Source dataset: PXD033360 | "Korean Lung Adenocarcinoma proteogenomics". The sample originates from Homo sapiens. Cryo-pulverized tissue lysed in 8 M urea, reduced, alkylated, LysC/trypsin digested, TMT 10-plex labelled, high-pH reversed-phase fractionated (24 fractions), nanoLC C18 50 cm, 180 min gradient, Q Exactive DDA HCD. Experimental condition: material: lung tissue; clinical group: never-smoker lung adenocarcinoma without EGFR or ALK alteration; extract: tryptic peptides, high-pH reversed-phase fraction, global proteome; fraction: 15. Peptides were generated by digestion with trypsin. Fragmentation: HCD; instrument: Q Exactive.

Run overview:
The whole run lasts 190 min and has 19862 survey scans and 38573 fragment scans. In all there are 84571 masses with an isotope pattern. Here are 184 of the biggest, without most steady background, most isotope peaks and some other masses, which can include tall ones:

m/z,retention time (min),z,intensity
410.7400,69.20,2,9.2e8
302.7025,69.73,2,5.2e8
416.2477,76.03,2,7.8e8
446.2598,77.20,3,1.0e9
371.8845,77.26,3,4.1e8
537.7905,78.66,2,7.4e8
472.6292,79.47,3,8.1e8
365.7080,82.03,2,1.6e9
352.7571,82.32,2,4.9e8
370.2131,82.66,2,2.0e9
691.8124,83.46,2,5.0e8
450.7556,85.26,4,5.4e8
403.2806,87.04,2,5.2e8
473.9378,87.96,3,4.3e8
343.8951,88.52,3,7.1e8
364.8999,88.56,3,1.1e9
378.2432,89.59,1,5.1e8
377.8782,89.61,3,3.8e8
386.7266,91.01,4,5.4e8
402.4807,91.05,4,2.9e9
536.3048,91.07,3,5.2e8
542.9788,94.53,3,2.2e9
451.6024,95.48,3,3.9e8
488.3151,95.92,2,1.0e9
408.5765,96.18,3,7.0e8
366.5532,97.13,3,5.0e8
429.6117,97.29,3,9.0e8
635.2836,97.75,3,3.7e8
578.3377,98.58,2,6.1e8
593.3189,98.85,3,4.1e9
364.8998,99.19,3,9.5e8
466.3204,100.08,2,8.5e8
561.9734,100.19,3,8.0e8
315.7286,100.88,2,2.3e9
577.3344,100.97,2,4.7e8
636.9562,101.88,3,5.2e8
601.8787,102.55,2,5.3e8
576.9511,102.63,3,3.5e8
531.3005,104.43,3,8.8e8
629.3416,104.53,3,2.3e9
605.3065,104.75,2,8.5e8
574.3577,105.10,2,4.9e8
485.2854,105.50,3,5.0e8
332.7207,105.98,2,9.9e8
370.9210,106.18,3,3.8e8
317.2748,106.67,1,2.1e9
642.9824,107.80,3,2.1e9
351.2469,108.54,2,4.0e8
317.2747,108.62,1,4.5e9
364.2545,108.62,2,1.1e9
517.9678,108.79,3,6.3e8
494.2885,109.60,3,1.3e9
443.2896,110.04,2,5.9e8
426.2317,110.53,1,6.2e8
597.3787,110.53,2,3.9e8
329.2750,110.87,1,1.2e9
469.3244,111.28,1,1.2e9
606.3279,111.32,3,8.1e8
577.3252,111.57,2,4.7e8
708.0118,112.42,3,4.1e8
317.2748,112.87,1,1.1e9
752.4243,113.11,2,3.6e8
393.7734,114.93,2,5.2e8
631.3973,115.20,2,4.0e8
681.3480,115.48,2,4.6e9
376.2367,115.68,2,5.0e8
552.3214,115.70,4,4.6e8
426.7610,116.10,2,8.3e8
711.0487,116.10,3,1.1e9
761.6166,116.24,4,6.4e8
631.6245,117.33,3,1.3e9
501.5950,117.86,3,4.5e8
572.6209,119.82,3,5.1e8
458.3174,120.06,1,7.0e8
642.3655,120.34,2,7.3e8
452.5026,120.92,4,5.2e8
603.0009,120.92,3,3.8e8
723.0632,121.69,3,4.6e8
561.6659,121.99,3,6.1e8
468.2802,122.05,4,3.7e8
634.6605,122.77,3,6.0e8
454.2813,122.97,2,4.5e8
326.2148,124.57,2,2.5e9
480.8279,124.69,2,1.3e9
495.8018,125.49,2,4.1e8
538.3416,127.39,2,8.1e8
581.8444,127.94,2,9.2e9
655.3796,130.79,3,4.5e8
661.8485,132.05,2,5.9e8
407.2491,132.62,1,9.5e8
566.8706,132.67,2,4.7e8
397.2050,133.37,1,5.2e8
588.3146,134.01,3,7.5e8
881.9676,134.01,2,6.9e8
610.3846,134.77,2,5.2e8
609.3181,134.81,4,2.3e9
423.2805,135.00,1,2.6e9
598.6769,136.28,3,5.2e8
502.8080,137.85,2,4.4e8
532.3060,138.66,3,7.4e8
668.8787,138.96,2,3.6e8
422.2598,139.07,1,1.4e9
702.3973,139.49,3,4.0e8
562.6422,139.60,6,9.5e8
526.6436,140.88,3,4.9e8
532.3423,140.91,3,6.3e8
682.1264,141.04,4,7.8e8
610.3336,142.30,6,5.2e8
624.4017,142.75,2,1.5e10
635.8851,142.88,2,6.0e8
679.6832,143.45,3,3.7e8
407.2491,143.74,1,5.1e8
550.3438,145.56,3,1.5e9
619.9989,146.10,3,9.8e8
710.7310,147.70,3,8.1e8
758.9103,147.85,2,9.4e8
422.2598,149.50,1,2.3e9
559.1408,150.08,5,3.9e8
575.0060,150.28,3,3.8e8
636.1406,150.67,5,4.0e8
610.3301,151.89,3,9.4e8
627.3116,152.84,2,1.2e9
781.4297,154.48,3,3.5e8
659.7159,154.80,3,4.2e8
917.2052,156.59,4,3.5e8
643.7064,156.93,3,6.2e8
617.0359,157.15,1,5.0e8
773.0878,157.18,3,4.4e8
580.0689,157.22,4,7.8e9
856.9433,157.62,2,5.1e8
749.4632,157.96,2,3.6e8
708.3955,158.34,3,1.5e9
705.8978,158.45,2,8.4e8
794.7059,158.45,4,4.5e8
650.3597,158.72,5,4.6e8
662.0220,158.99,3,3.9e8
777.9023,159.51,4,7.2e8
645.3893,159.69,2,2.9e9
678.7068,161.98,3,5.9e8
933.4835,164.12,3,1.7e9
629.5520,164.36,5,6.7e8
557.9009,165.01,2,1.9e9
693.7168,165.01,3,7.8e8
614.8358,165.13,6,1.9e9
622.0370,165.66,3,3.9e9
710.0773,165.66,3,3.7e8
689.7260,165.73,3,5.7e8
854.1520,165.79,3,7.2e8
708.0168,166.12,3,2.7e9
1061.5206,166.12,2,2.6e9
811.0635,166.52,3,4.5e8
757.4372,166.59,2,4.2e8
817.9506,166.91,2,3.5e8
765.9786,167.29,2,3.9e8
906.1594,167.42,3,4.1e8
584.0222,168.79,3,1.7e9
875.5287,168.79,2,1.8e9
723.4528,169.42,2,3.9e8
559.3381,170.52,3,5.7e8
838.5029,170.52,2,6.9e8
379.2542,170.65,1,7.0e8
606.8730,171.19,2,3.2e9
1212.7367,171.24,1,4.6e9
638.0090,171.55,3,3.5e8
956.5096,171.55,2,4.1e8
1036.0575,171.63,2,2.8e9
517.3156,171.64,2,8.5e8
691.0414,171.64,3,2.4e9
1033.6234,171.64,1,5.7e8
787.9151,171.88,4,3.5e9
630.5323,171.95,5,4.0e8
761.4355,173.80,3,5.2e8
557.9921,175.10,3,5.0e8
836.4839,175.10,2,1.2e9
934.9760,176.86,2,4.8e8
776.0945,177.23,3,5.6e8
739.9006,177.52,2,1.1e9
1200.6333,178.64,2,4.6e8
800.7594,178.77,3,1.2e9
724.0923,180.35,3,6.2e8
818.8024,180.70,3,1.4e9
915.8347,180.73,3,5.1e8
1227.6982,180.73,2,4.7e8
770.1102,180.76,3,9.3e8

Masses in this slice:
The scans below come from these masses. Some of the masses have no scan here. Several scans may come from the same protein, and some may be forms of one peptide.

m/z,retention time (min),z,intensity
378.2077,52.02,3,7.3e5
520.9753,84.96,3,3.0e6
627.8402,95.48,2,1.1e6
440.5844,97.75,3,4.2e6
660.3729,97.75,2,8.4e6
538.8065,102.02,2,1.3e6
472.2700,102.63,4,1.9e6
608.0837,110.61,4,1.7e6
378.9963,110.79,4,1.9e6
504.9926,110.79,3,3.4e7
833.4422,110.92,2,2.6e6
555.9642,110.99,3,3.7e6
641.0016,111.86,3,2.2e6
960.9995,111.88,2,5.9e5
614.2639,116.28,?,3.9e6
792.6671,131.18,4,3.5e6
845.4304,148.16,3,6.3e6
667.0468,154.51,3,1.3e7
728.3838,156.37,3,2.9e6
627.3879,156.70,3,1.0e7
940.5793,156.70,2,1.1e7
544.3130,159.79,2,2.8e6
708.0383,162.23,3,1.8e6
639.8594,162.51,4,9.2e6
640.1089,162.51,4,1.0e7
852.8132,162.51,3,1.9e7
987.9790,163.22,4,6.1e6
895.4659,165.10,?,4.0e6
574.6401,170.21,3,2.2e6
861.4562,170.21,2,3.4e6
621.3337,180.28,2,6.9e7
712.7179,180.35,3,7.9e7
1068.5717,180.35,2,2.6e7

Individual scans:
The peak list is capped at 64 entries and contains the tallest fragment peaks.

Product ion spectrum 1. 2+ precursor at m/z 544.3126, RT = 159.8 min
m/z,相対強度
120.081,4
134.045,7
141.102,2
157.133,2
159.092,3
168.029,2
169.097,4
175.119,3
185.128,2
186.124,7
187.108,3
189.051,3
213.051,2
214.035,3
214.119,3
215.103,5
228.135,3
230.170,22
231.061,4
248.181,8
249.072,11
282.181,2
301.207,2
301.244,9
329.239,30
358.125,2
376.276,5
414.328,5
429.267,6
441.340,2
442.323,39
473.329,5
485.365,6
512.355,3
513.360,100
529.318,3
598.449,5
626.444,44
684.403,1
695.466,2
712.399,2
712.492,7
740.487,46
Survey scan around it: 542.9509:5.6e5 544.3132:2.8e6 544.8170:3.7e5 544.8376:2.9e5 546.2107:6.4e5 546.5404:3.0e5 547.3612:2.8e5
Match: (tmt)-VIAINVDD
Estimated confidence: high, 99%
Protein: Inorganic pyrophosphatase (PPA1, Q15181)
Fragment assignments: 134.045 [y1] | 157.133 [internal IA-CO] | 185.128 [internal IA] | 186.124 [internal NV-CO] | 187.108 [internal VD-CO] | 214.119 [internal NV] | 215.103 [internal VD] | 228.135 [internal IN] | 230.170 [whole tag] | 231.061 [y2-H2O] | 249.072 [y2] | 301.244 [a1] | 329.239 [b1] | 414.328 [a2] | 442.323 [b2] | 485.365 [a3] | 513.360 [b3] | 598.449 [a4] | 626.444 [b4] | 712.492 [a5] | 740.487 [b5]

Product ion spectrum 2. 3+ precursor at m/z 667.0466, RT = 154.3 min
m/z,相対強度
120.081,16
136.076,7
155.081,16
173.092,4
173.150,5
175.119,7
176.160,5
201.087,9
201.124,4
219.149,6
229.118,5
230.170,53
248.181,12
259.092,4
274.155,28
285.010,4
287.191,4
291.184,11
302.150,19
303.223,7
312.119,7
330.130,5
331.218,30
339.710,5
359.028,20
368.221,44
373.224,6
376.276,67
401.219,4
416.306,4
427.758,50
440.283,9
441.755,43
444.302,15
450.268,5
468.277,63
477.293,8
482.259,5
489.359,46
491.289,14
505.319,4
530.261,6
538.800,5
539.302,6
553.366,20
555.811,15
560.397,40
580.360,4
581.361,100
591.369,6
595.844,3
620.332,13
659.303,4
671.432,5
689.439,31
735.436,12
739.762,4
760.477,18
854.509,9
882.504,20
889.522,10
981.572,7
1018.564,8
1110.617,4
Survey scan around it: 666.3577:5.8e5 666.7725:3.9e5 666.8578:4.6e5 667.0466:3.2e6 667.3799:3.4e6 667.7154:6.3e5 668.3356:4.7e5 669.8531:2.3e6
Match: (tmt)-THLPGFVEQ(deam)AEALK(tmt)
Estimated confidence: high, 99%
Protein: Peroxiredoxin-5, mitochondrial (PRDX5, P30044)
Fragment assignments: 120.081 [imm(F)] | 155.081 [internal PG] | 173.092 [internal Q(deam)A-CO] | 201.087 [internal Q(deam)A] | 201.124 [internal VE-CO] | 229.118 [internal VE] | 230.170 [whole tag] | 259.092 [internal EQ(deam)] | 291.184 [b3++] | 302.150 [internal PGF] | 303.223 [a1] | 312.119 [internal EQ(deam)A-H2O] | 330.130 [internal EQ(deam)A] | 331.218 [b1] | 339.710 [b4++] | 368.221 [b5++] | 376.276 [y1] | 401.219 [internal PGFV] | 440.283 [a2] | 441.755 [b6++] | 450.268 [b2-H2O] | 468.277 [b2] | 489.359 [y2] | 491.289 [b7++] | 530.261 [internal PGFVE] | 553.366 [a3] | 555.811 [b8++] | 560.397 [y3] | 581.361 [b3] | 620.332 [b9++] | 659.303 [internal PGFVEQ(deam)] | 671.432 [y4-H2O] | 689.439 [y4] | 735.436 [b5] | 760.477 [y5] | 854.509 [a6] | 882.504 [b6] | 889.522 [y6] | 981.572 [b7] | 1018.564 [y7] | 1110.617 [b8]

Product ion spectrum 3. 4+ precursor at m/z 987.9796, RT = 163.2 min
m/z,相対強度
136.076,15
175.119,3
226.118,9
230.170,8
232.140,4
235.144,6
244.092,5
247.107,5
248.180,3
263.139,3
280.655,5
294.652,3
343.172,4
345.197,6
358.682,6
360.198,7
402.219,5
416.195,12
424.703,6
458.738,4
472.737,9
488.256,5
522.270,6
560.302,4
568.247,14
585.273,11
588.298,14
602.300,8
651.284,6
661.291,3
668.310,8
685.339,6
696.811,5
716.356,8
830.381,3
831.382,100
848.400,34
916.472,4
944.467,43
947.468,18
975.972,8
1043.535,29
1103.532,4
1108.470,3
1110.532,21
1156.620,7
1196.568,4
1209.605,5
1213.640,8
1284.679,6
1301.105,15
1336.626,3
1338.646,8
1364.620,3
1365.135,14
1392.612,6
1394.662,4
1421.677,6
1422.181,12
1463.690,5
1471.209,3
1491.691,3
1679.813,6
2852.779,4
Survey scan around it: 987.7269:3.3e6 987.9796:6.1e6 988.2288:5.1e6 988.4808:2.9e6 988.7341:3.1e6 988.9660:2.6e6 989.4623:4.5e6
Match: (tmt)-DGWQDIVIGAPQYFDRDGEVGGAVYVYM(ox)NQQGR
Estimated confidence: high, 98%
Protein: Integrin alpha-6 (ITGA6, P23229)
Fragment assignments: 136.076 [imm(Y)] | 175.119 [y1] | 226.118 [internal PQ] | 230.170 [whole tag] | 232.140 [y2] | 235.144 [internal VY-CO] | 244.092 [internal QD] | 263.139 [internal VY] | 343.172 [y3-NH3] | 345.197 [b1] | 360.198 [y3] | 402.219 [b2] | 488.256 [y4] | 560.302 [a3] | 585.273 [y5-NH3] | 588.298 [b3] | 602.300 [y5] | 685.339 [y6-CH4SO] | 716.356 [b4] | 831.382 [b5] | 848.400 [y7-CH4SO] | 916.472 [a6] | 944.467 [b6] | 947.468 [y8-CH4SO] | 1043.535 [b7] | 1103.532 [b17++] | 1110.532 [y9-CH4SO] | 1156.620 [b8] | 1196.568 [b19++] | 1209.605 [y10-CH4SO] | 1213.640 [b9] | 1284.679 [b10] | 1338.646 [b23++] | 1679.813 [y16-CH4SO]

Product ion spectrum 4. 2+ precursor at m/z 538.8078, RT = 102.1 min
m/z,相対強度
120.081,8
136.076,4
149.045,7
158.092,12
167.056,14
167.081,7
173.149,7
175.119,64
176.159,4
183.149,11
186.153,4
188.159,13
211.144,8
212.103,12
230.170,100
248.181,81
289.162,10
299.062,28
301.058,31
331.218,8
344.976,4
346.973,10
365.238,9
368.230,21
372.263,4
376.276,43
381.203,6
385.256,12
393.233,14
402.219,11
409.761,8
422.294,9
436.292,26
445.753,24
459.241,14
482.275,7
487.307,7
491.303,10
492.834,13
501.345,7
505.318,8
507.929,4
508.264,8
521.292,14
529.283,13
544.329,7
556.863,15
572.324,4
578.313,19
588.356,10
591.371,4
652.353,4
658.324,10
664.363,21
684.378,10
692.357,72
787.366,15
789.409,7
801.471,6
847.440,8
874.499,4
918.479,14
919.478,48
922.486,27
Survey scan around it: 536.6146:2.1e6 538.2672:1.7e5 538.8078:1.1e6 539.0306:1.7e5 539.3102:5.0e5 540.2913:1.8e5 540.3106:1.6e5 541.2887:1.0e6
Match: (tmt)-YQGNPLR
Estimated confidence: high, 98%
Protein: Attractin (ATRN, O75882)
Fragment assignments: 136.076 [imm(Y)] | 158.092 [y1-NH3] | 175.119 [y1] | 230.170 [whole tag] | 365.238 [a1] | 368.230 [y3-NH3] | 385.256 [y3] | 393.233 [b1] | 482.275 [y4-NH3] | 521.292 [b2] | 578.313 [b3] | 664.363 [a4] | 684.378 [y6] | 692.357 [b4] | 789.409 [b5]

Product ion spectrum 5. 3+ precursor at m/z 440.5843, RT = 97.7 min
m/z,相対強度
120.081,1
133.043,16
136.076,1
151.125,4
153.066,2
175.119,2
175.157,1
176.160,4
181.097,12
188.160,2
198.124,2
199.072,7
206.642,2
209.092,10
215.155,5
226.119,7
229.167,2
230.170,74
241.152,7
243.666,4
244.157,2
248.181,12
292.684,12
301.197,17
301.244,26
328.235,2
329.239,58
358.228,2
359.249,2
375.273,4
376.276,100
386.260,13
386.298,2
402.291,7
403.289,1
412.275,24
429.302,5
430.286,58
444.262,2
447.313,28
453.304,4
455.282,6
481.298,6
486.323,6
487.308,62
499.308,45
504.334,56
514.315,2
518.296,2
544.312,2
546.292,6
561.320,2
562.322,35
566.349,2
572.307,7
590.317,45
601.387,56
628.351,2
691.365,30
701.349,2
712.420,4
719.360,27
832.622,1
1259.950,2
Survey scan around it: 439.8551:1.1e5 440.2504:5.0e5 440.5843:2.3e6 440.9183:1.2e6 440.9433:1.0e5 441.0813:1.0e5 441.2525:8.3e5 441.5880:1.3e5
Match: (tmt)-VTC(cam)EPQK(tmt)
Estimated confidence: high, 99%
Protein: Integrin alpha-6 (ITGA6, P23229)
Fragment assignments: 133.043 [imm(C(cam))] | 198.124 [internal PQ-CO] | 226.119 [internal PQ] | 230.170 [whole tag] | 244.157 [y2-NH3++] | 292.684 [y3-NH3++] | 301.197 [y3++] | 301.244 [a1] | 329.239 [b1] | 359.249 [y1-NH3] | 376.276 [y1] | 402.291 [a2] | 412.275 [b2-H2O] | 430.286 [b2] | 486.323 [y2-H2O] | 487.308 [y2-NH3] | 504.334 [y2] | 562.322 [a3] | 572.307 [b3-H2O] | 590.317 [b3] | 601.387 [y3] | 691.365 [a4] | 701.349 [b4-H2O] | 712.420 [y4-H2O] | 719.360 [b4]

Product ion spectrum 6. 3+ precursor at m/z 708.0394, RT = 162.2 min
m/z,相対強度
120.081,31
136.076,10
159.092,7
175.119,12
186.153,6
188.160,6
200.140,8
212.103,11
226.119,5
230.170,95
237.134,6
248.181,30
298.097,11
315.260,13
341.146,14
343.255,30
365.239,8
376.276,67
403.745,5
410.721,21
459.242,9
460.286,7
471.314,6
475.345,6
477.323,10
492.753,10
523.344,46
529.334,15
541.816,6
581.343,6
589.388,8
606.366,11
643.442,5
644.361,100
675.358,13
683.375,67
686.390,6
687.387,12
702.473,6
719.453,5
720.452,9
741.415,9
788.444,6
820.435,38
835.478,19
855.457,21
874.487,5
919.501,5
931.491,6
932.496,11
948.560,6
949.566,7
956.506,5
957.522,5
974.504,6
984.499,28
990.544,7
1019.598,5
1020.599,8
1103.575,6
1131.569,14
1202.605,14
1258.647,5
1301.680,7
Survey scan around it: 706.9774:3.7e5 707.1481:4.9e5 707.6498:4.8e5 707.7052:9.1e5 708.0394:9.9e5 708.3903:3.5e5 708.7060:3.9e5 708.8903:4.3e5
Match: (tmt)-LWDPNEFAVHC(cam)FK(tmt) with an M+1 precursor
Estimated confidence: high, 99%
Protein: Protein EFR3 homolog A (EFR3A, Q14156)
Fragment assignments: 120.081 [imm(F)] | 159.092 [imm(W)] | 212.103 [internal PN] | 230.170 [whole tag] | 237.134 [internal VH] | 298.097 [internal HC(cam)] | 315.260 [a1] | 341.146 [internal PNE] | 343.255 [b1] | 376.276 [y1] | 410.721 [y4++] | 523.344 [y2] | 529.334 [b2] | 644.361 [b3] | 683.375 [y3] | 741.415 [b4] | 820.435 [y4] | 855.457 [b5] | 919.501 [y5] | 956.506 [a6] | 984.499 [b6] | 990.544 [y6] | 1103.575 [a7] | 1131.569 [b7] | 1202.605 [b8] | 1301.680 [b9]

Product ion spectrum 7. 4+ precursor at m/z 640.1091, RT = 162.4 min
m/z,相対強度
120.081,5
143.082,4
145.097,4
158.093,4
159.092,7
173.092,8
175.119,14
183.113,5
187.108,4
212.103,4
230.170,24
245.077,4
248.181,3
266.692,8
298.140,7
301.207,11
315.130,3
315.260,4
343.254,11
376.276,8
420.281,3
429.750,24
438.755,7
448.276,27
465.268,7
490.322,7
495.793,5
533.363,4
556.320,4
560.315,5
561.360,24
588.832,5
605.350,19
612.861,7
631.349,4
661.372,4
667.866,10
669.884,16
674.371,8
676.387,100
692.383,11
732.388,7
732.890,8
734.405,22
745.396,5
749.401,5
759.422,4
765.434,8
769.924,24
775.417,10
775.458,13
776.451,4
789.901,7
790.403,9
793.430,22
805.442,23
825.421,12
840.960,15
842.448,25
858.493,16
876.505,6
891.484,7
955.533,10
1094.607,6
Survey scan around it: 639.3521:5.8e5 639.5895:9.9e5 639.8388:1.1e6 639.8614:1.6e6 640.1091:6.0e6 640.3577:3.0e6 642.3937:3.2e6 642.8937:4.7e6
Match: (tmt)-AFIDVTAAAENIRLPNAGTQVR with an M+1 precursor
Estimated confidence: high, 99%
Protein: Integrin alpha-6 (ITGA6, P23229)
Fragment assignments: 120.081 [imm(F)] | 143.082 [internal AA] | 145.097 [internal TA-CO] | 158.093 [y1-NH3] | 173.092 [internal TA] | 175.119 [y1] | 212.103 [internal PN] | 230.170 [whole tag] | 301.207 [b1] | 315.130 [internal AEN] | 420.281 [a2] | 448.276 [b2] | 533.363 [a3] | 556.320 [y10++] | 560.315 [y5] | 561.360 [b3] | 612.861 [y11++] | 631.349 [y6] | 661.372 [y12-NH3++] | 669.884 [y12++] | 676.387 [b4] | 734.405 [y13++] | 745.396 [y7] | 769.924 [y14++] | 775.458 [b5] | 805.442 [y15++] | 825.421 [y8-NH3] | 840.960 [y16++] | 842.448 [y8] | 858.493 [b6-H2O] | 876.505 [b6] | 891.484 [y17++] | 955.533 [y9] | 1094.607 [y10-NH3]

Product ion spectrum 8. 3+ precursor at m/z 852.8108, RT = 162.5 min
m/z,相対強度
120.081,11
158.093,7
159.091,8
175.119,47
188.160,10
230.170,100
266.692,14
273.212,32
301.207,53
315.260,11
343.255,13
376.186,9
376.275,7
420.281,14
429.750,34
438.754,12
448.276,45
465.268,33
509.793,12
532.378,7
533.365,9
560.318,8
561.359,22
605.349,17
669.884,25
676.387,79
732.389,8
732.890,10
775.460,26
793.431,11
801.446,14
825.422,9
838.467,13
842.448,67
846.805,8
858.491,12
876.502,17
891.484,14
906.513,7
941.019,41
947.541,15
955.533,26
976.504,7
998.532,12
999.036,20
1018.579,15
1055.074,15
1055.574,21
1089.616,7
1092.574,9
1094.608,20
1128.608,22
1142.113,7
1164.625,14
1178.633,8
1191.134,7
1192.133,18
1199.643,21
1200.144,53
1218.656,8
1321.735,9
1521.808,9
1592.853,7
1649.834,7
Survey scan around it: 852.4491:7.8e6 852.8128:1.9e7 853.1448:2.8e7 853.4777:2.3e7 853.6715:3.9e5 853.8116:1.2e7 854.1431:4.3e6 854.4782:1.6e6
Match: (tmt)-AFIDVTAAAENIRLPNAGTQVR
Estimated confidence: high, 99%
Protein: Integrin alpha-6 (ITGA6, P23229)
Fragment assignments: 120.081 [imm(F)] | 158.093 [y1-NH3] | 175.119 [y1] | 230.170 [whole tag] | 273.212 [a1] | 301.207 [b1] | 376.186 [internal FID] | 420.281 [a2] | 448.276 [b2] | 533.365 [a3] | 560.318 [y5] | 561.359 [b3] | 669.884 [y12++] | 676.387 [b4] | 775.460 [b5] | 801.446 [b13++] | 825.422 [y8-NH3] | 842.448 [y8] | 846.805 [precursor-H2O+++] | 858.491 [b6-H2O] | 876.502 [b6] | 891.484 [y17++] | 906.513 [b15++] | 941.019 [y18++] | 947.541 [b7] | 955.533 [y9] | 998.532 [y19++] | 999.036 [y19++ M+1] | 1018.579 [b8] | 1055.074 [y20++] | 1055.574 [y20++ M+1] | 1089.616 [b9] | 1094.608 [y10-NH3] | 1128.608 [y21++] | 1142.113 [b20++] | 1218.656 [b10] | 1321.735 [y12-NH3] | 1521.808 [y14-NH3] | 1592.853 [y15-NH3]
Probable second peptide in the scan: (tmt)-LFDSTIADEGTWTLEDRK(tmt) [z=3] - 376.275 [y1] | 532.378 [y2] | 605.349 [b3] | 793.431 [b5] | 1092.574 [b8] | 1649.834 [y12]

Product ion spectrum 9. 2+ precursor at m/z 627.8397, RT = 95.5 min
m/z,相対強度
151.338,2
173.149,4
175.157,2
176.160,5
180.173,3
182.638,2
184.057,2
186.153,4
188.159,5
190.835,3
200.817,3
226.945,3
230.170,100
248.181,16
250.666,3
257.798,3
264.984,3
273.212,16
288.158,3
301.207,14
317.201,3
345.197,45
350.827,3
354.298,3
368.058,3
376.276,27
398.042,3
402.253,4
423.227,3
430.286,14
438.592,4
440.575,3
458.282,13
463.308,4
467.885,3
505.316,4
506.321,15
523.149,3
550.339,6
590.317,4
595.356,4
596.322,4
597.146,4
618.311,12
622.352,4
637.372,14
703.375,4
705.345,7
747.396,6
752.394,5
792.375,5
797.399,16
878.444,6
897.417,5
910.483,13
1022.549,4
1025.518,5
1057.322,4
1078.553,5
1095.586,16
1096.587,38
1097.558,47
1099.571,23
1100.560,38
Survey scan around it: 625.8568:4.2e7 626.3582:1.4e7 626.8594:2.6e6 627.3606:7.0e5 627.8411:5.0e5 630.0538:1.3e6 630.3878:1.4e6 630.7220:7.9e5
Match: (tmt)-DIC(cam)SSSK(tmt)
Estimated confidence: high, 99%
Protein: Sp110 nuclear body protein (SP110, Q9HB58)
Fragment assignments: 230.170 [whole tag] | 317.201 [a1] | 345.197 [b1] | 376.276 [y1] | 430.286 [a2] | 458.282 [b2] | 463.308 [y2] | 550.339 [y3] | 590.317 [a3] | 618.311 [b3] | 637.372 [y4] | 705.345 [b4] | 792.375 [b5] | 797.399 [y5] | 910.483 [y6]

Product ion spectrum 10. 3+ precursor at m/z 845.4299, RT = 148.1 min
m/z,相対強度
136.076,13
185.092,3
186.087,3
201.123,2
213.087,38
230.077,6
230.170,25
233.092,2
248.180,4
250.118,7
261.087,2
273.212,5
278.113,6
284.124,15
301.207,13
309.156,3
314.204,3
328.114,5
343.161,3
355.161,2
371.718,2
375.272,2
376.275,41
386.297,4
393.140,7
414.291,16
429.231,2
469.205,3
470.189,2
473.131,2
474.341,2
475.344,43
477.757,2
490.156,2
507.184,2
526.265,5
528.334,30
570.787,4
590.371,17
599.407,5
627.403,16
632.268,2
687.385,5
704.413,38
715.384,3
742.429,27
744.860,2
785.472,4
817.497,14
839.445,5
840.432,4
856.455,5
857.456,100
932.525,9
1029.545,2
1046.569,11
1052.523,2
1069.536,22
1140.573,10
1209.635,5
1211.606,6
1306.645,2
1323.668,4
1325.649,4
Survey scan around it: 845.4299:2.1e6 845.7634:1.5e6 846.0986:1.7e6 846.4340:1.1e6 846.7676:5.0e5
Match: (tmt)-AINVDDPDAANYNDINDVK(tmt)
Estimated confidence: high, 99%
Protein: Inorganic pyrophosphatase (PPA1, Q15181)
Fragment assignments: 136.076 [imm(Y)] | 185.092 [internal DP-CO] | 186.087 [internal AN] | 213.087 [internal DP] | 230.077 [internal ND] | 230.170 [whole tag] | 250.118 [internal NY-CO] | 273.212 [a1] | 278.113 [internal NY] | 284.124 [internal PDA] | 301.207 [b1] | 328.114 [internal DDP] | 343.161 [internal NDI] | 355.161 [internal PDAA] | 376.275 [y1] | 386.297 [a2] | 393.140 [internal YND] | 414.291 [b2] | 469.205 [internal PDAAN] | 475.344 [y2] | 507.184 [internal NYND] | 528.334 [b3] | 590.371 [y3] | 599.407 [a4] | 627.403 [b4] | 632.268 [internal PDAANY] | 687.385 [y4-NH3] | 704.413 [y4] | 742.429 [b5] | 817.497 [y5] | 839.445 [b6-H2O] | 840.432 [b6-NH3] | 857.456 [b6] | 932.525 [y6] | 1029.545 [y7-NH3] | 1046.569 [y7] | 1069.536 [b8] | 1140.573 [b9] | 1209.635 [y8] | 1211.606 [b10] | 1306.645 [y9-NH3] | 1323.668 [y9] | 1325.649 [b11]

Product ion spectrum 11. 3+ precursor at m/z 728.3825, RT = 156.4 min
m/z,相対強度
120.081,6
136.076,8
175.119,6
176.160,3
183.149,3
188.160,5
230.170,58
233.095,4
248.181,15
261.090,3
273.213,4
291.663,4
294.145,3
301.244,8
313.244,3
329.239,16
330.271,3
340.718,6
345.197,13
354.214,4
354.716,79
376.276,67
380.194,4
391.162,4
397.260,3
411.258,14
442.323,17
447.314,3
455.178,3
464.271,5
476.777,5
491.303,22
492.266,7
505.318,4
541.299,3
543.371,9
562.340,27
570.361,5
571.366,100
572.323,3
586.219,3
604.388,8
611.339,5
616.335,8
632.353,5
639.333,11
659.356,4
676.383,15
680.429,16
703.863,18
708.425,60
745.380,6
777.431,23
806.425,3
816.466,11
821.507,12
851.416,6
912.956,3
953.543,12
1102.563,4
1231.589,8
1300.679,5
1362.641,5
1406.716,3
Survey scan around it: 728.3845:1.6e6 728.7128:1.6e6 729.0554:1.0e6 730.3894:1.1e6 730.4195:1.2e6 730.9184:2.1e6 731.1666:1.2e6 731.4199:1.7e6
Match: (tmt)-VIEHIMED(-h2o)LDTNADK(tmt)
Estimated confidence: low, 45%
Lower-ranked matches: (tmt)-VIEHIMEDLD(-h2o)TNADK(tmt) [low, 45%]
Protein: Protein S100-A9 (S100A9, P06702)
Fragment assignments (first sequence): 230.170 [whole tag] | 233.095 [internal ME-CO] | 261.090 [internal ME] | 301.244 [a1] | 329.239 [b1] | 354.716 [b4++] | 376.276 [y1] | 380.194 [internal IEH] | 411.258 [b5++] | 442.323 [b2] | 455.178 [internal ED(-h2o)LD] | 476.777 [b6++] | 491.303 [y2] | 541.299 [b7++] | 543.371 [a3] | 562.340 [y3] | 571.366 [b3] | 659.356 [y4-NH3] | 676.383 [y4] | 680.429 [a4] | 703.863 [b10++] | 708.425 [b4] | 745.380 [b11-H2O++] | 777.431 [y5] | 821.507 [b5] | 1102.563 [y8] | 1362.641 [y10] | 1406.716 [b10]

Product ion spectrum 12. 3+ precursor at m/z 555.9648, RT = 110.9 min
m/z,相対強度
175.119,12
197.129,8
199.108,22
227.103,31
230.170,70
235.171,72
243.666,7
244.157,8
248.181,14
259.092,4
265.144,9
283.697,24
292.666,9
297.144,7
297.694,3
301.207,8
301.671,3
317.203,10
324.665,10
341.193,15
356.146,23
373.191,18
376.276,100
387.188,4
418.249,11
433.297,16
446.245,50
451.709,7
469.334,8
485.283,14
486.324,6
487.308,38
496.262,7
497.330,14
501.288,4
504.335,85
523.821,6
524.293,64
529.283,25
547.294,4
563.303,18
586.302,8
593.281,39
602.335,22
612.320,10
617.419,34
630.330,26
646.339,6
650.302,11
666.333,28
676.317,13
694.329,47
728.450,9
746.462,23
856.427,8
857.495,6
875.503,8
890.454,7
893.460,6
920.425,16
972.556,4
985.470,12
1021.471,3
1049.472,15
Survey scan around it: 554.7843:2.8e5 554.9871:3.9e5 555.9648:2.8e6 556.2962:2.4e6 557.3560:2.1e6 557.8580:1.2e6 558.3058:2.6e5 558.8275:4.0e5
Match: (tmt)-SEM(ox)TPEELQK(tmt)
Estimated confidence: high, 99%
Protein: Small nuclear ribonucleoprotein Sm D2 (SNRPD2, P62316)
Fragment assignments: 199.108 [internal TP] | 227.103 [internal PE] | 230.170 [whole tag] | 244.157 [y2-NH3++] | 259.092 [internal EE] | 317.203 [b1] | 356.146 [internal PEE] | 376.276 [y1] | 418.249 [a2] | 446.245 [b2] | 486.324 [y2-H2O] | 487.308 [y2-NH3] | 504.335 [y2] | 529.283 [b3-CH4SO] | 593.281 [b3] | 617.419 [y3] | 630.330 [b4-CH4SO] | 666.333 [a4] | 676.317 [b4-H2O] | 694.329 [b4] | 728.450 [y4-H2O] | 746.462 [y4] | 856.427 [b6-CH4SO] | 857.495 [y5-H2O] | 875.503 [y5] | 920.425 [b6] | 972.556 [y6] | 985.470 [b7-CH4SO] | 1021.471 [a7] | 1049.472 [b7]

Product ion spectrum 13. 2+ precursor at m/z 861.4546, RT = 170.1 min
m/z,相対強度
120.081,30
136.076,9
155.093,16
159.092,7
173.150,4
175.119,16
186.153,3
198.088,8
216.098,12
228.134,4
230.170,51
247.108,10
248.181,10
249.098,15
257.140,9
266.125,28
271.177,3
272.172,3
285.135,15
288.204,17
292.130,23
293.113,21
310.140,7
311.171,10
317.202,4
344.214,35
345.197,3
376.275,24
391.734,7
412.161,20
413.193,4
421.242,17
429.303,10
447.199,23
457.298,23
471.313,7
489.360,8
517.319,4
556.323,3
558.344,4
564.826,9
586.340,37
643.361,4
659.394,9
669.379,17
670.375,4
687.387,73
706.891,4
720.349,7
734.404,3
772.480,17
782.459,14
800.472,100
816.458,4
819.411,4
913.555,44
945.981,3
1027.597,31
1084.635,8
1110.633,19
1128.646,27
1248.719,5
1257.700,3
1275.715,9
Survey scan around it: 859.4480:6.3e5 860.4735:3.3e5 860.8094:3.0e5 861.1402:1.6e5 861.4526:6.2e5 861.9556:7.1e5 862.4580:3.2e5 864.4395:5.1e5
Match: (tmt)-NIETIINTFHQY
Estimated confidence: high, 99%
Protein: Protein S100-A9 (S100A9, P06702)
Fragment assignments: 120.081 [imm(F)] | 136.076 [imm(Y)] | 198.088 [internal NT-H2O] | 216.098 [internal NT] | 228.134 [internal IN] | 230.170 [whole tag] | 257.140 [internal FH-CO] | 266.125 [internal HQ] | 285.135 [internal FH] | 292.130 [y2-H2O] | 293.113 [y2-NH3] | 310.140 [y2] | 344.214 [b1] | 413.193 [internal FHQ] | 429.303 [a2] | 447.199 [y3] | 457.298 [b2] | 558.344 [a3] | 586.340 [b3] | 659.394 [a4] | 669.379 [b4-H2O] | 687.387 [b4] | 706.891 [b10++] | 772.480 [a5] | 782.459 [b5-H2O] | 800.472 [b5] | 913.555 [b6] | 1027.597 [b7] | 1110.633 [b8-H2O] | 1128.646 [b8] | 1257.700 [b9-H2O] | 1275.715 [b9]

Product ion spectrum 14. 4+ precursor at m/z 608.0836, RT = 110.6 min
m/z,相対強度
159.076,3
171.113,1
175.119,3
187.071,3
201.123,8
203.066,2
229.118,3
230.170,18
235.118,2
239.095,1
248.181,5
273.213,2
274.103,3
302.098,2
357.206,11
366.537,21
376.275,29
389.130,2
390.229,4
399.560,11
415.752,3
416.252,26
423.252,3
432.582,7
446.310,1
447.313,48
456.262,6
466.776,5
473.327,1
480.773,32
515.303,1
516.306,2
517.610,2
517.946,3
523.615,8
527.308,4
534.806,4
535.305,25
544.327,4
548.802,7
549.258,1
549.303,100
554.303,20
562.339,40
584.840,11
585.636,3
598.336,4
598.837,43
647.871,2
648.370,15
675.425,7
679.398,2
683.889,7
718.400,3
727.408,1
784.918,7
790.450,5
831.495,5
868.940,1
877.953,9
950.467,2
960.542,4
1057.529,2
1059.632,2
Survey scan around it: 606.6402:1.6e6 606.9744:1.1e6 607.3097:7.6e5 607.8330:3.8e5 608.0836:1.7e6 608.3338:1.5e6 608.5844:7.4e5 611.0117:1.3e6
Match: (tmt)-K(tmt)EDEHVVASDADLDAK(tmt)
Estimated confidence: high, 99%
Protein: Islet cell autoantigen 1 (ICA1, Q05084)
Fragment assignments: 159.076 [internal AS] | 171.113 [internal VA] | 187.071 [internal DA] | 201.123 [internal DL-CO] | 203.066 [internal SD] | 229.118 [internal DL] | 230.170 [whole tag] | 274.103 [internal ASD] | 302.098 [internal DAD] | 366.537 [b5+++] | 376.275 [y1] | 389.130 [internal SDAD] | 399.560 [b6+++] | 416.252 [b3++] | 432.582 [b7+++] | 447.313 [y2] | 456.262 [b8+++] | 480.773 [b4++] | 523.615 [b10+++] | 544.327 [y3-H2O] | 549.303 [b5++] | 562.339 [y3] | 585.636 [b12+++] | 598.837 [b6++] | 648.370 [b7++] | 675.425 [y4] | 683.889 [b8++] | 718.400 [b9-H2O++] | 727.408 [b9++] | 784.918 [b10++] | 790.450 [y5] | 831.495 [b3] | 868.940 [b12-H2O++] | 877.953 [b12++] | 960.542 [b4]

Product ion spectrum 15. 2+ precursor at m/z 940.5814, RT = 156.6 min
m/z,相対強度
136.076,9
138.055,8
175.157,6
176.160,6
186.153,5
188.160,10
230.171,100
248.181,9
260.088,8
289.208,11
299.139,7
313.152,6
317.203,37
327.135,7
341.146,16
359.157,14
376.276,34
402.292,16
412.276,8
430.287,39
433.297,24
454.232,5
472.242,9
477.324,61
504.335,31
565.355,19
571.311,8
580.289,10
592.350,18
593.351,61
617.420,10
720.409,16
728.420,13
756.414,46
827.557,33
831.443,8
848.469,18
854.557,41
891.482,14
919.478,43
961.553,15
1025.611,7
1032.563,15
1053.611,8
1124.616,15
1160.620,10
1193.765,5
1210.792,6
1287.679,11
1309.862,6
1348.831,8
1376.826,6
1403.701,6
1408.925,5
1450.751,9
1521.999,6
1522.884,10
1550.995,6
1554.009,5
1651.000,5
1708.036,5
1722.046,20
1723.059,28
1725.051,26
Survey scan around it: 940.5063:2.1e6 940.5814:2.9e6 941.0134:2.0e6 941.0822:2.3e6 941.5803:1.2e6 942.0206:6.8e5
Match: GDSVIVVLRNPLIAGK(tmt)
Estimated confidence: high, 99%
Protein: Small nuclear ribonucleoprotein Sm D2 (SNRPD2, P62316)
Fragment assignments: 230.171 [whole tag] | 260.088 [b3] | 341.146 [b4-H2O] | 359.157 [b4] | 376.276 [y1] | 433.297 [y2] | 454.232 [b5-H2O] | 472.242 [b5] | 504.335 [y3] | 571.311 [b6] | 617.420 [y4] | 827.557 [y6] | 854.557 [y14++] | 1025.611 [a10] | 1053.611 [b10] | 1193.765 [y9-NH3] | 1210.792 [y9] | 1309.862 [y10] | 1348.831 [a13] | 1376.826 [b13] | 1408.925 [y11] | 1521.999 [y12]

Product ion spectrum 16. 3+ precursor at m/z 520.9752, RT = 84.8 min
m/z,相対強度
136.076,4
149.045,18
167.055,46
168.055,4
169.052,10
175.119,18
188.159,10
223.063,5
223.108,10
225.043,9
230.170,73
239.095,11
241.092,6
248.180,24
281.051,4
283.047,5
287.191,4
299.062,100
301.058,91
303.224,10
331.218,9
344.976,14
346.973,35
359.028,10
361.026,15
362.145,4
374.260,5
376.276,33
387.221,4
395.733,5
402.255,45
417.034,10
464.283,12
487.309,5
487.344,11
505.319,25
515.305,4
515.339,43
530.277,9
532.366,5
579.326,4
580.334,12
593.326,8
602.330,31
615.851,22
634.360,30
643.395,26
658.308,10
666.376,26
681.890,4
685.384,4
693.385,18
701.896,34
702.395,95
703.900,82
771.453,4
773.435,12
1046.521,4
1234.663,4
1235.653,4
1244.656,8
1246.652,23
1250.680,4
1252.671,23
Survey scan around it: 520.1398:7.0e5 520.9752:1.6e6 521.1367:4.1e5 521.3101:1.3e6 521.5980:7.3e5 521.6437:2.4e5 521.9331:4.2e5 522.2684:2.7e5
Match: (tmt)-TALQQREEK(tmt)
Estimated confidence: high, 99%
Protein: Phospholipid-transporting ATPase IF (ATP11B, Q9Y2G3)
Fragment assignments: 230.170 [whole tag] | 303.224 [a1] | 331.218 [b1] | 374.260 [a2] | 376.276 [y1] | 387.221 [y4-NH3++] | 395.733 [y4++] | 402.255 [b2] | 464.283 [b6++] | 487.309 [y2-H2O] | 487.344 [a3] | 505.319 [y2] | 515.305 [precursor-NH3+++] | 515.339 [b3] | 580.334 [y7++] | 593.326 [b8++] | 615.851 [y8++] | 634.360 [y3] | 643.395 [b4] | 771.453 [b5] | 773.435 [y4-NH3]

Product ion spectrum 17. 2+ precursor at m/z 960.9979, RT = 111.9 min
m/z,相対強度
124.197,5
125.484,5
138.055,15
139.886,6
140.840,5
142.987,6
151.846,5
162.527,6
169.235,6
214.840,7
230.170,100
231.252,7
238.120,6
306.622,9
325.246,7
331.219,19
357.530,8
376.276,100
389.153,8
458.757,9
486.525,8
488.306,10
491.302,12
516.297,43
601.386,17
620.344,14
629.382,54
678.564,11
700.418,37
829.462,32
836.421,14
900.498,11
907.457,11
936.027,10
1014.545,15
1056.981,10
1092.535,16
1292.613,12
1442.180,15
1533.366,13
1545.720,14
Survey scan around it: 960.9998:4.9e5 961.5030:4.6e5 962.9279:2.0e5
Match: (tmt)-TANLAEANASEEDK(tmt)
Estimated confidence: high, 99%
Protein: E3 ubiquitin-protein ligase RBBP6 (RBBP6, Q7Z6E9)
Fragment assignments: 230.170 [whole tag] | 331.219 [b1] | 376.276 [y1] | 488.306 [a3] | 491.302 [y2] | 516.297 [b3] | 601.386 [a4] | 620.344 [y3] | 629.382 [b4] | 700.418 [b5] | 829.462 [b6] | 836.421 [y5] | 900.498 [b7] | 907.457 [y6] | 1014.545 [b8] | 1092.535 [y8] | 1292.613 [y10] | 1545.720 [b13]

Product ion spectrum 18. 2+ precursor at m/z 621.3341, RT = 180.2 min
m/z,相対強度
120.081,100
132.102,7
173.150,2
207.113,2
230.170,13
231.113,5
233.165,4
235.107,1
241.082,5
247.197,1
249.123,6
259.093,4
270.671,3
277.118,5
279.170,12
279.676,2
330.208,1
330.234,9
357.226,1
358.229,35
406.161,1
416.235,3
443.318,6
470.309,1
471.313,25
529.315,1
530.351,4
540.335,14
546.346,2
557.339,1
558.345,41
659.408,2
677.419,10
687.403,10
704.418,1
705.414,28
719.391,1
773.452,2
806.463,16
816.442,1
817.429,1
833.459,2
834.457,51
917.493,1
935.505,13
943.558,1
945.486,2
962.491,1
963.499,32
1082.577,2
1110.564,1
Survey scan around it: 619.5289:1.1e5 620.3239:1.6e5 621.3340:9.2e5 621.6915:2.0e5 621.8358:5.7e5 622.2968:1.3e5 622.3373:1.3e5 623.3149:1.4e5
Match: (tmt)-QLSFEEFI
Estimated confidence: high, 99%
Protein: Protein S100-A9 (S100A9, P06702)
Fragment assignments: 120.081 [imm(F)] | 132.102 [y1] | 207.113 [internal SF-CO] | 230.170 [whole tag] | 235.107 [internal SF] | 241.082 [internal EE-H2O] | 249.123 [internal FE-CO] | 259.093 [internal EE] | 277.118 [internal FE] | 279.170 [y2] | 330.234 [a1] | 358.229 [b1] | 406.161 [internal FEE] | 443.318 [a2] | 471.313 [b2] | 530.351 [a3] | 540.335 [b3-H2O] | 558.345 [b3] | 677.419 [a4] | 687.403 [b4-H2O] | 705.414 [b4] | 806.463 [a5] | 816.442 [b5-H2O] | 817.429 [b5-NH3] | 834.457 [b5] | 935.505 [a6] | 945.486 [b6-H2O] | 963.499 [b6] | 1082.577 [a7] | 1110.564 [b7]

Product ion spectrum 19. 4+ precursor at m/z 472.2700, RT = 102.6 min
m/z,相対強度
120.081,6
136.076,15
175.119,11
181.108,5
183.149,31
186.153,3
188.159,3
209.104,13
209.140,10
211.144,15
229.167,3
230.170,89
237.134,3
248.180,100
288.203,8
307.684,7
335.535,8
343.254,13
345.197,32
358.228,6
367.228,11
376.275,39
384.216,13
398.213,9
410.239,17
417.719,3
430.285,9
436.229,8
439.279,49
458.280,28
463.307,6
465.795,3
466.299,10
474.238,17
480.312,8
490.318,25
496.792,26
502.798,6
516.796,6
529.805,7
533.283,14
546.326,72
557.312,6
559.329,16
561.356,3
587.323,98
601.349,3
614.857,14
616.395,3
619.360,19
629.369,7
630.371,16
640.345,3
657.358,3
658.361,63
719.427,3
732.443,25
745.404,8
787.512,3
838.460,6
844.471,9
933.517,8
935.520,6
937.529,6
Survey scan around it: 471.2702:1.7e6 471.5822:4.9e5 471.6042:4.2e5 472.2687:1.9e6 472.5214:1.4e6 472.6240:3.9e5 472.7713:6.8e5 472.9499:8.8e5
Match: not identified

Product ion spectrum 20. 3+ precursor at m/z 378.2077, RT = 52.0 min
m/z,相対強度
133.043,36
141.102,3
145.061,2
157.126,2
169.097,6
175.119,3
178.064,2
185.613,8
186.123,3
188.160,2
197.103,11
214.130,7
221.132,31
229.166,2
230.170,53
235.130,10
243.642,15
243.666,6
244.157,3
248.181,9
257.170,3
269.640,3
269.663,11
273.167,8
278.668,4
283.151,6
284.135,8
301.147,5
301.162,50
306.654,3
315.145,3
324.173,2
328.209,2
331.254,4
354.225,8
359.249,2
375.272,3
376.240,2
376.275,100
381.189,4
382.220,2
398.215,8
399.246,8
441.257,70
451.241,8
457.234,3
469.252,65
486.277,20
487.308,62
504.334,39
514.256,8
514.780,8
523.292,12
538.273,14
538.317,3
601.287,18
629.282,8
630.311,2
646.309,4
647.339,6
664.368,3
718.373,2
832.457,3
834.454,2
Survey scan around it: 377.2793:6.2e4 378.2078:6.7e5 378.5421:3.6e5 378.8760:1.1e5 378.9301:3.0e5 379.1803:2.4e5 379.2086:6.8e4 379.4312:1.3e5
Match: SGRPAC(cam)QK(tmt)
Estimated confidence: high, 99%
Protein: Transducin beta-like protein 2 (TBL2, Q9Y4P3)
Fragment assignments: 133.043 [imm(C(cam))] | 141.102 [internal PA-CO] | 145.061 [b2] | 169.097 [internal PA] | 214.130 [internal GR] | 230.170 [whole tag] | 235.130 [b5++] | 244.157 [y2-NH3++] | 273.167 [a3] | 283.151 [b3-H2O] | 284.135 [b3-NH3] | 301.162 [b3] | 315.145 [b6++] | 324.173 [y3-NH3++] | 359.249 [y1-NH3] | 376.275 [y1] | 381.189 [b4-NH3] | 382.220 [internal GRPA] | 398.215 [b4] | 441.257 [a5] | 451.241 [b5-H2O] | 469.252 [b5] | 487.308 [y2-NH3] | 504.334 [y2] | 514.780 [y7-NH3++] | 523.292 [y7++] | 601.287 [a6] | 629.282 [b6] | 647.339 [y3-NH3] | 664.368 [y3] | 718.373 [y4-NH3] | 832.457 [y5]

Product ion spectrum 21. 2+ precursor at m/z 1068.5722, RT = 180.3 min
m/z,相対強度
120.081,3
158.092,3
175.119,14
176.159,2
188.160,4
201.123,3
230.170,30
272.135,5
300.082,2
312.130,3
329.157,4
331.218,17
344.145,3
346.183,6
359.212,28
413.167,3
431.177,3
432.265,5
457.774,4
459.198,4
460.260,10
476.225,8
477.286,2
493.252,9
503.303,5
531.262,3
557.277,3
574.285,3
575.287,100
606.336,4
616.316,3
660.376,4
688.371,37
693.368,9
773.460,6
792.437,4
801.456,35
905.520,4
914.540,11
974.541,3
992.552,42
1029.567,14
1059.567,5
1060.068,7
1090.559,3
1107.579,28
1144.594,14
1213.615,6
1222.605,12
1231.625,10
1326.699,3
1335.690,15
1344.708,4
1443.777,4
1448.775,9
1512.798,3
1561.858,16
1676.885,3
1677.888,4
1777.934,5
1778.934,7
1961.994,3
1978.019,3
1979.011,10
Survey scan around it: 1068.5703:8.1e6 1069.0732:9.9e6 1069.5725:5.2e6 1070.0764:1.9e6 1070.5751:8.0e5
Match: (tmt)-ETDLLLDDSLVSIFGNR
Estimated confidence: high, 99%
Protein: Peroxiredoxin-5, mitochondrial (PRDX5, P30044)
Fragment assignments: 120.081 [imm(F)] | 158.092 [y1-NH3] | 175.119 [y1] | 201.123 [internal SL] | 230.170 [whole tag] | 272.135 [y2-NH3] | 329.157 [y3-NH3] | 331.218 [a1] | 344.145 [internal LDD] | 346.183 [y3] | 359.212 [b1] | 431.177 [internal LDDS] | 432.265 [a2] | 460.260 [b2] | 476.225 [y4-NH3] | 493.252 [y4] | 557.277 [b3-H2O] | 575.287 [b3] | 606.336 [y5] | 660.376 [a4] | 688.371 [b4] | 693.368 [y6] | 773.460 [a5] | 792.437 [y7] | 801.456 [b5] | 905.520 [y8] | 914.540 [b6] | 974.541 [y9-H2O] | 992.552 [y9] | 1029.567 [b7] | 1059.567 [precursor-H2O++] | 1060.068 [precursor-NH3++] | 1090.559 [y10-NH3] | 1107.579 [y10] | 1144.594 [b8] | 1213.615 [b9-H2O] | 1222.605 [y11] | 1231.625 [b9] | 1326.699 [b10-H2O] | 1335.690 [y12] | 1344.708 [b10] | 1443.777 [b11] | 1448.775 [y13] | 1512.798 [b12-H2O] | 1561.858 [y14] | 1676.885 [y15] | 1677.888 [y15 M+1] | 1777.934 [y16] | 1778.934 [y16 M+1]

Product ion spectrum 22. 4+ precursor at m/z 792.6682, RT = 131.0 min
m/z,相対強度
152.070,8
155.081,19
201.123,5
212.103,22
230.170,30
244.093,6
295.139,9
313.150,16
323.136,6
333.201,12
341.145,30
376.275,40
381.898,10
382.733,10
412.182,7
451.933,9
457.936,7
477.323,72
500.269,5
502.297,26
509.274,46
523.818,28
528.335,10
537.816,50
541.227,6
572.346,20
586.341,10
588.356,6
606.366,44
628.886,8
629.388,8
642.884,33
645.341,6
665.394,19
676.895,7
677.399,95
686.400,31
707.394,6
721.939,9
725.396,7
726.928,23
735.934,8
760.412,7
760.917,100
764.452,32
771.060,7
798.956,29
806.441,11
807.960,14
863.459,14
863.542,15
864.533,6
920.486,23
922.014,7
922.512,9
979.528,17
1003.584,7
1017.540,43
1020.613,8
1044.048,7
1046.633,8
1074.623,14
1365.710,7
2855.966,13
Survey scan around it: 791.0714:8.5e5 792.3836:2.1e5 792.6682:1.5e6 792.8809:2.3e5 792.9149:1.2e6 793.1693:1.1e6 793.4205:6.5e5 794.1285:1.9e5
Match: (tmt)-LGQHVVGM(ox)APLSVGSLDDEPGGEAETK(tmt)
Estimated confidence: fairly high, 90%
Protein: Elongation factor Ts, mitochondrial (TSFM, P43897)
Fragment assignments: 155.081 [internal PG] | 201.123 [internal LS] | 212.103 [internal PGG] | 230.170 [whole tag] | 244.093 [internal GGE] | 333.201 [b4++] | 341.145 [internal EPGG] | 376.275 [y1] | 382.733 [b5++] | 412.182 [internal PGGEA] | 477.323 [y2] | 500.269 [y8-H2O++] | 509.274 [y8++] | 528.335 [b3] | 541.227 [internal PGGEAE] | 588.356 [y3-H2O] | 606.366 [y3] | 665.394 [b4] | 677.399 [y4] | 764.452 [b5] | 806.441 [y5] | 863.459 [y6] | 920.486 [y7] | 1003.584 [b8-CH4SO] | 1017.540 [y8] | 1074.623 [b9-CH4SO]

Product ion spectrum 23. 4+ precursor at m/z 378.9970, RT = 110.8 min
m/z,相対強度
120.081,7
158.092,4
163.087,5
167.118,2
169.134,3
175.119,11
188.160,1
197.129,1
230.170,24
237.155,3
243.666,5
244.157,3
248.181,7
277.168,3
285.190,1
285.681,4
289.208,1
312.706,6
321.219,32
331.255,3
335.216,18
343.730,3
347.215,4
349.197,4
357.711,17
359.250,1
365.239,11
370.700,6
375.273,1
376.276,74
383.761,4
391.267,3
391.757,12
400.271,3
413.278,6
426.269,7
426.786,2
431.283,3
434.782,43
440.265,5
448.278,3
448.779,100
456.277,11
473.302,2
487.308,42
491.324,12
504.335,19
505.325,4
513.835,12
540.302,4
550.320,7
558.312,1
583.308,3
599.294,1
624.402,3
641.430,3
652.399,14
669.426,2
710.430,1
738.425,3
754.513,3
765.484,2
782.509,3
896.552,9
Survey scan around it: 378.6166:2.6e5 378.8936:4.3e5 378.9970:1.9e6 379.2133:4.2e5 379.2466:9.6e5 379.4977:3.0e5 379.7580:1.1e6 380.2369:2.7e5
Match: (tmt)-SRPVINIQK(tmt)
Estimated confidence: high, 99%
Protein: Integrin alpha-6 (ITGA6, P23229)
Fragment assignments: 169.134 [internal PV-CO] | 197.129 [internal PV] | 230.170 [whole tag] | 237.155 [b2++] | 244.157 [y2-NH3++] | 277.168 [b3-NH3++] | 285.681 [b3++] | 289.208 [a1] | 335.216 [b4++] | 359.250 [y1-NH3] | 376.276 [y1] | 391.757 [b5++] | 440.265 [b6-NH3++] | 448.779 [b6++] | 456.277 [b2-NH3] | 473.302 [b2] | 487.308 [y2-NH3] | 504.335 [y2] | 505.325 [b7++] | 641.430 [a4] | 652.399 [b4-NH3] | 669.426 [b4] | 754.513 [a5] | 765.484 [b5-NH3] | 782.509 [b5] | 896.552 [b6]

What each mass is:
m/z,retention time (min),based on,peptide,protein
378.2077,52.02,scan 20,SGRPAC(cam)QK(tmt),TBL2
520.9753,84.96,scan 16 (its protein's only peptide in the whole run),(tmt)-TALQQREEK(tmt),ATP11B (rests on one peptide)
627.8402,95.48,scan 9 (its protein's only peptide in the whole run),(tmt)-DIC(cam)SSSK(tmt),SP110 (rests on one peptide)
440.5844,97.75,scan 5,(tmt)-VTC(cam)EPQK(tmt),ITGA6
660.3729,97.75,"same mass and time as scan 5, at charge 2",(tmt)-VTC(cam)EPQK(tmt),ITGA6
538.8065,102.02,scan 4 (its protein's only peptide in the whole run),(tmt)-YQGNPLR,ATRN (rests on one peptide)
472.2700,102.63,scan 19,not assigned,-
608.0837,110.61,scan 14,(tmt)-K(tmt)EDEHVVASDADLDAK(tmt),ICA1
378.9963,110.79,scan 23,(tmt)-SRPVINIQK(tmt),ITGA6
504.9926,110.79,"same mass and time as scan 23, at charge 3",(tmt)-SRPVINIQK(tmt),ITGA6
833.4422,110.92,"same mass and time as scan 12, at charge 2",(tmt)-SEM(ox)TPEELQK(tmt),SNRPD2
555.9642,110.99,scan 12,(tmt)-SEM(ox)TPEELQK(tmt),SNRPD2
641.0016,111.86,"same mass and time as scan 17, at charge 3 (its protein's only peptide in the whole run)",(tmt)-TANLAEANASEEDK(tmt),RBBP6 (rests on one peptide)
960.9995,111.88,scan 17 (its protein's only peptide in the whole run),(tmt)-TANLAEANASEEDK(tmt),RBBP6 (rests on one peptide)
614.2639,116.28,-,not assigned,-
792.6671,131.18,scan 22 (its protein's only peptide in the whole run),(tmt)-LGQHVVGM(ox)APLSVGSLDDEPGGEAETK(tmt),TSFM (rests on one peptide)
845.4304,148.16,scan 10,(tmt)-AINVDDPDAANYNDINDVK(tmt),PPA1
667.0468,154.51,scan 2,(tmt)-THLPGFVEQ(deam)AEALK(tmt),PRDX5
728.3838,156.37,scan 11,(tmt)-VIEHIMED(-h2o)LDTNADK(tmt) (site uncertain),S100A9
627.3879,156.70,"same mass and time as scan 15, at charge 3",GDSVIVVLRNPLIAGK(tmt),SNRPD2
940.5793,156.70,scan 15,GDSVIVVLRNPLIAGK(tmt),SNRPD2
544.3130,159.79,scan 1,(tmt)-VIAINVDD,PPA1
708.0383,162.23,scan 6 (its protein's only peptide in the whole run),(tmt)-LWDPNEFAVHC(cam)FK(tmt) with an M+1 precursor,EFR3A (rests on one peptide)
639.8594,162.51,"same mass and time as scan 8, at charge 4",(tmt)-AFIDVTAAAENIRLPNAGTQVR,ITGA6
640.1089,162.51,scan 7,(tmt)-AFIDVTAAAENIRLPNAGTQVR with an M+1 precursor,ITGA6
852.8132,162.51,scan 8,(tmt)-AFIDVTAAAENIRLPNAGTQVR,ITGA6
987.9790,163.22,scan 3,(tmt)-DGWQDIVIGAPQYFDRDGEVGGAVYVYM(ox)NQQGR,ITGA6
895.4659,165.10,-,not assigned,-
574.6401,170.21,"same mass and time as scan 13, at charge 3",(tmt)-NIETIINTFHQY,S100A9
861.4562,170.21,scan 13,(tmt)-NIETIINTFHQY,S100A9
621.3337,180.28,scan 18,(tmt)-QLSFEEFI,S100A9
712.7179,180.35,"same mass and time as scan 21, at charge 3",(tmt)-ETDLLLDDSLVSIFGNR,PRDX5
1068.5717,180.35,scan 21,(tmt)-ETDLLLDDSLVSIFGNR,PRDX5

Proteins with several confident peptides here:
- Scans 1 and 10: 2 peptides of Inorganic pyrophosphatase (PPA1, Q15181). These scans cover residues 156-176 of its 289 residues.
- Scans 2 and 21: 2 peptides of Peroxiredoxin-5, mitochondrial (PRDX5, P30044). These scans cover residues 103-116 and 160-176 of its 214 residues.
- Scans 3, 5, 7, 8 and 23: 4 peptides of Integrin alpha-6 (ITGA6, P23229). These scans cover residues 367-399, 503-511, 918-924 and 1016-1037 of its 1130 residues.
- Scans 11, 13 and 18: 3 peptides of Protein S100-A9 (S100A9, P06702). These scans cover residues 11-22 and 58-80 of its 114 residues.
- Scans 12 and 15: 2 peptides of Small nuclear ribonucleoprotein Sm D2 (SNRPD2, P62316). These scans cover residues 9-18 and 103-118 of its 118 residues.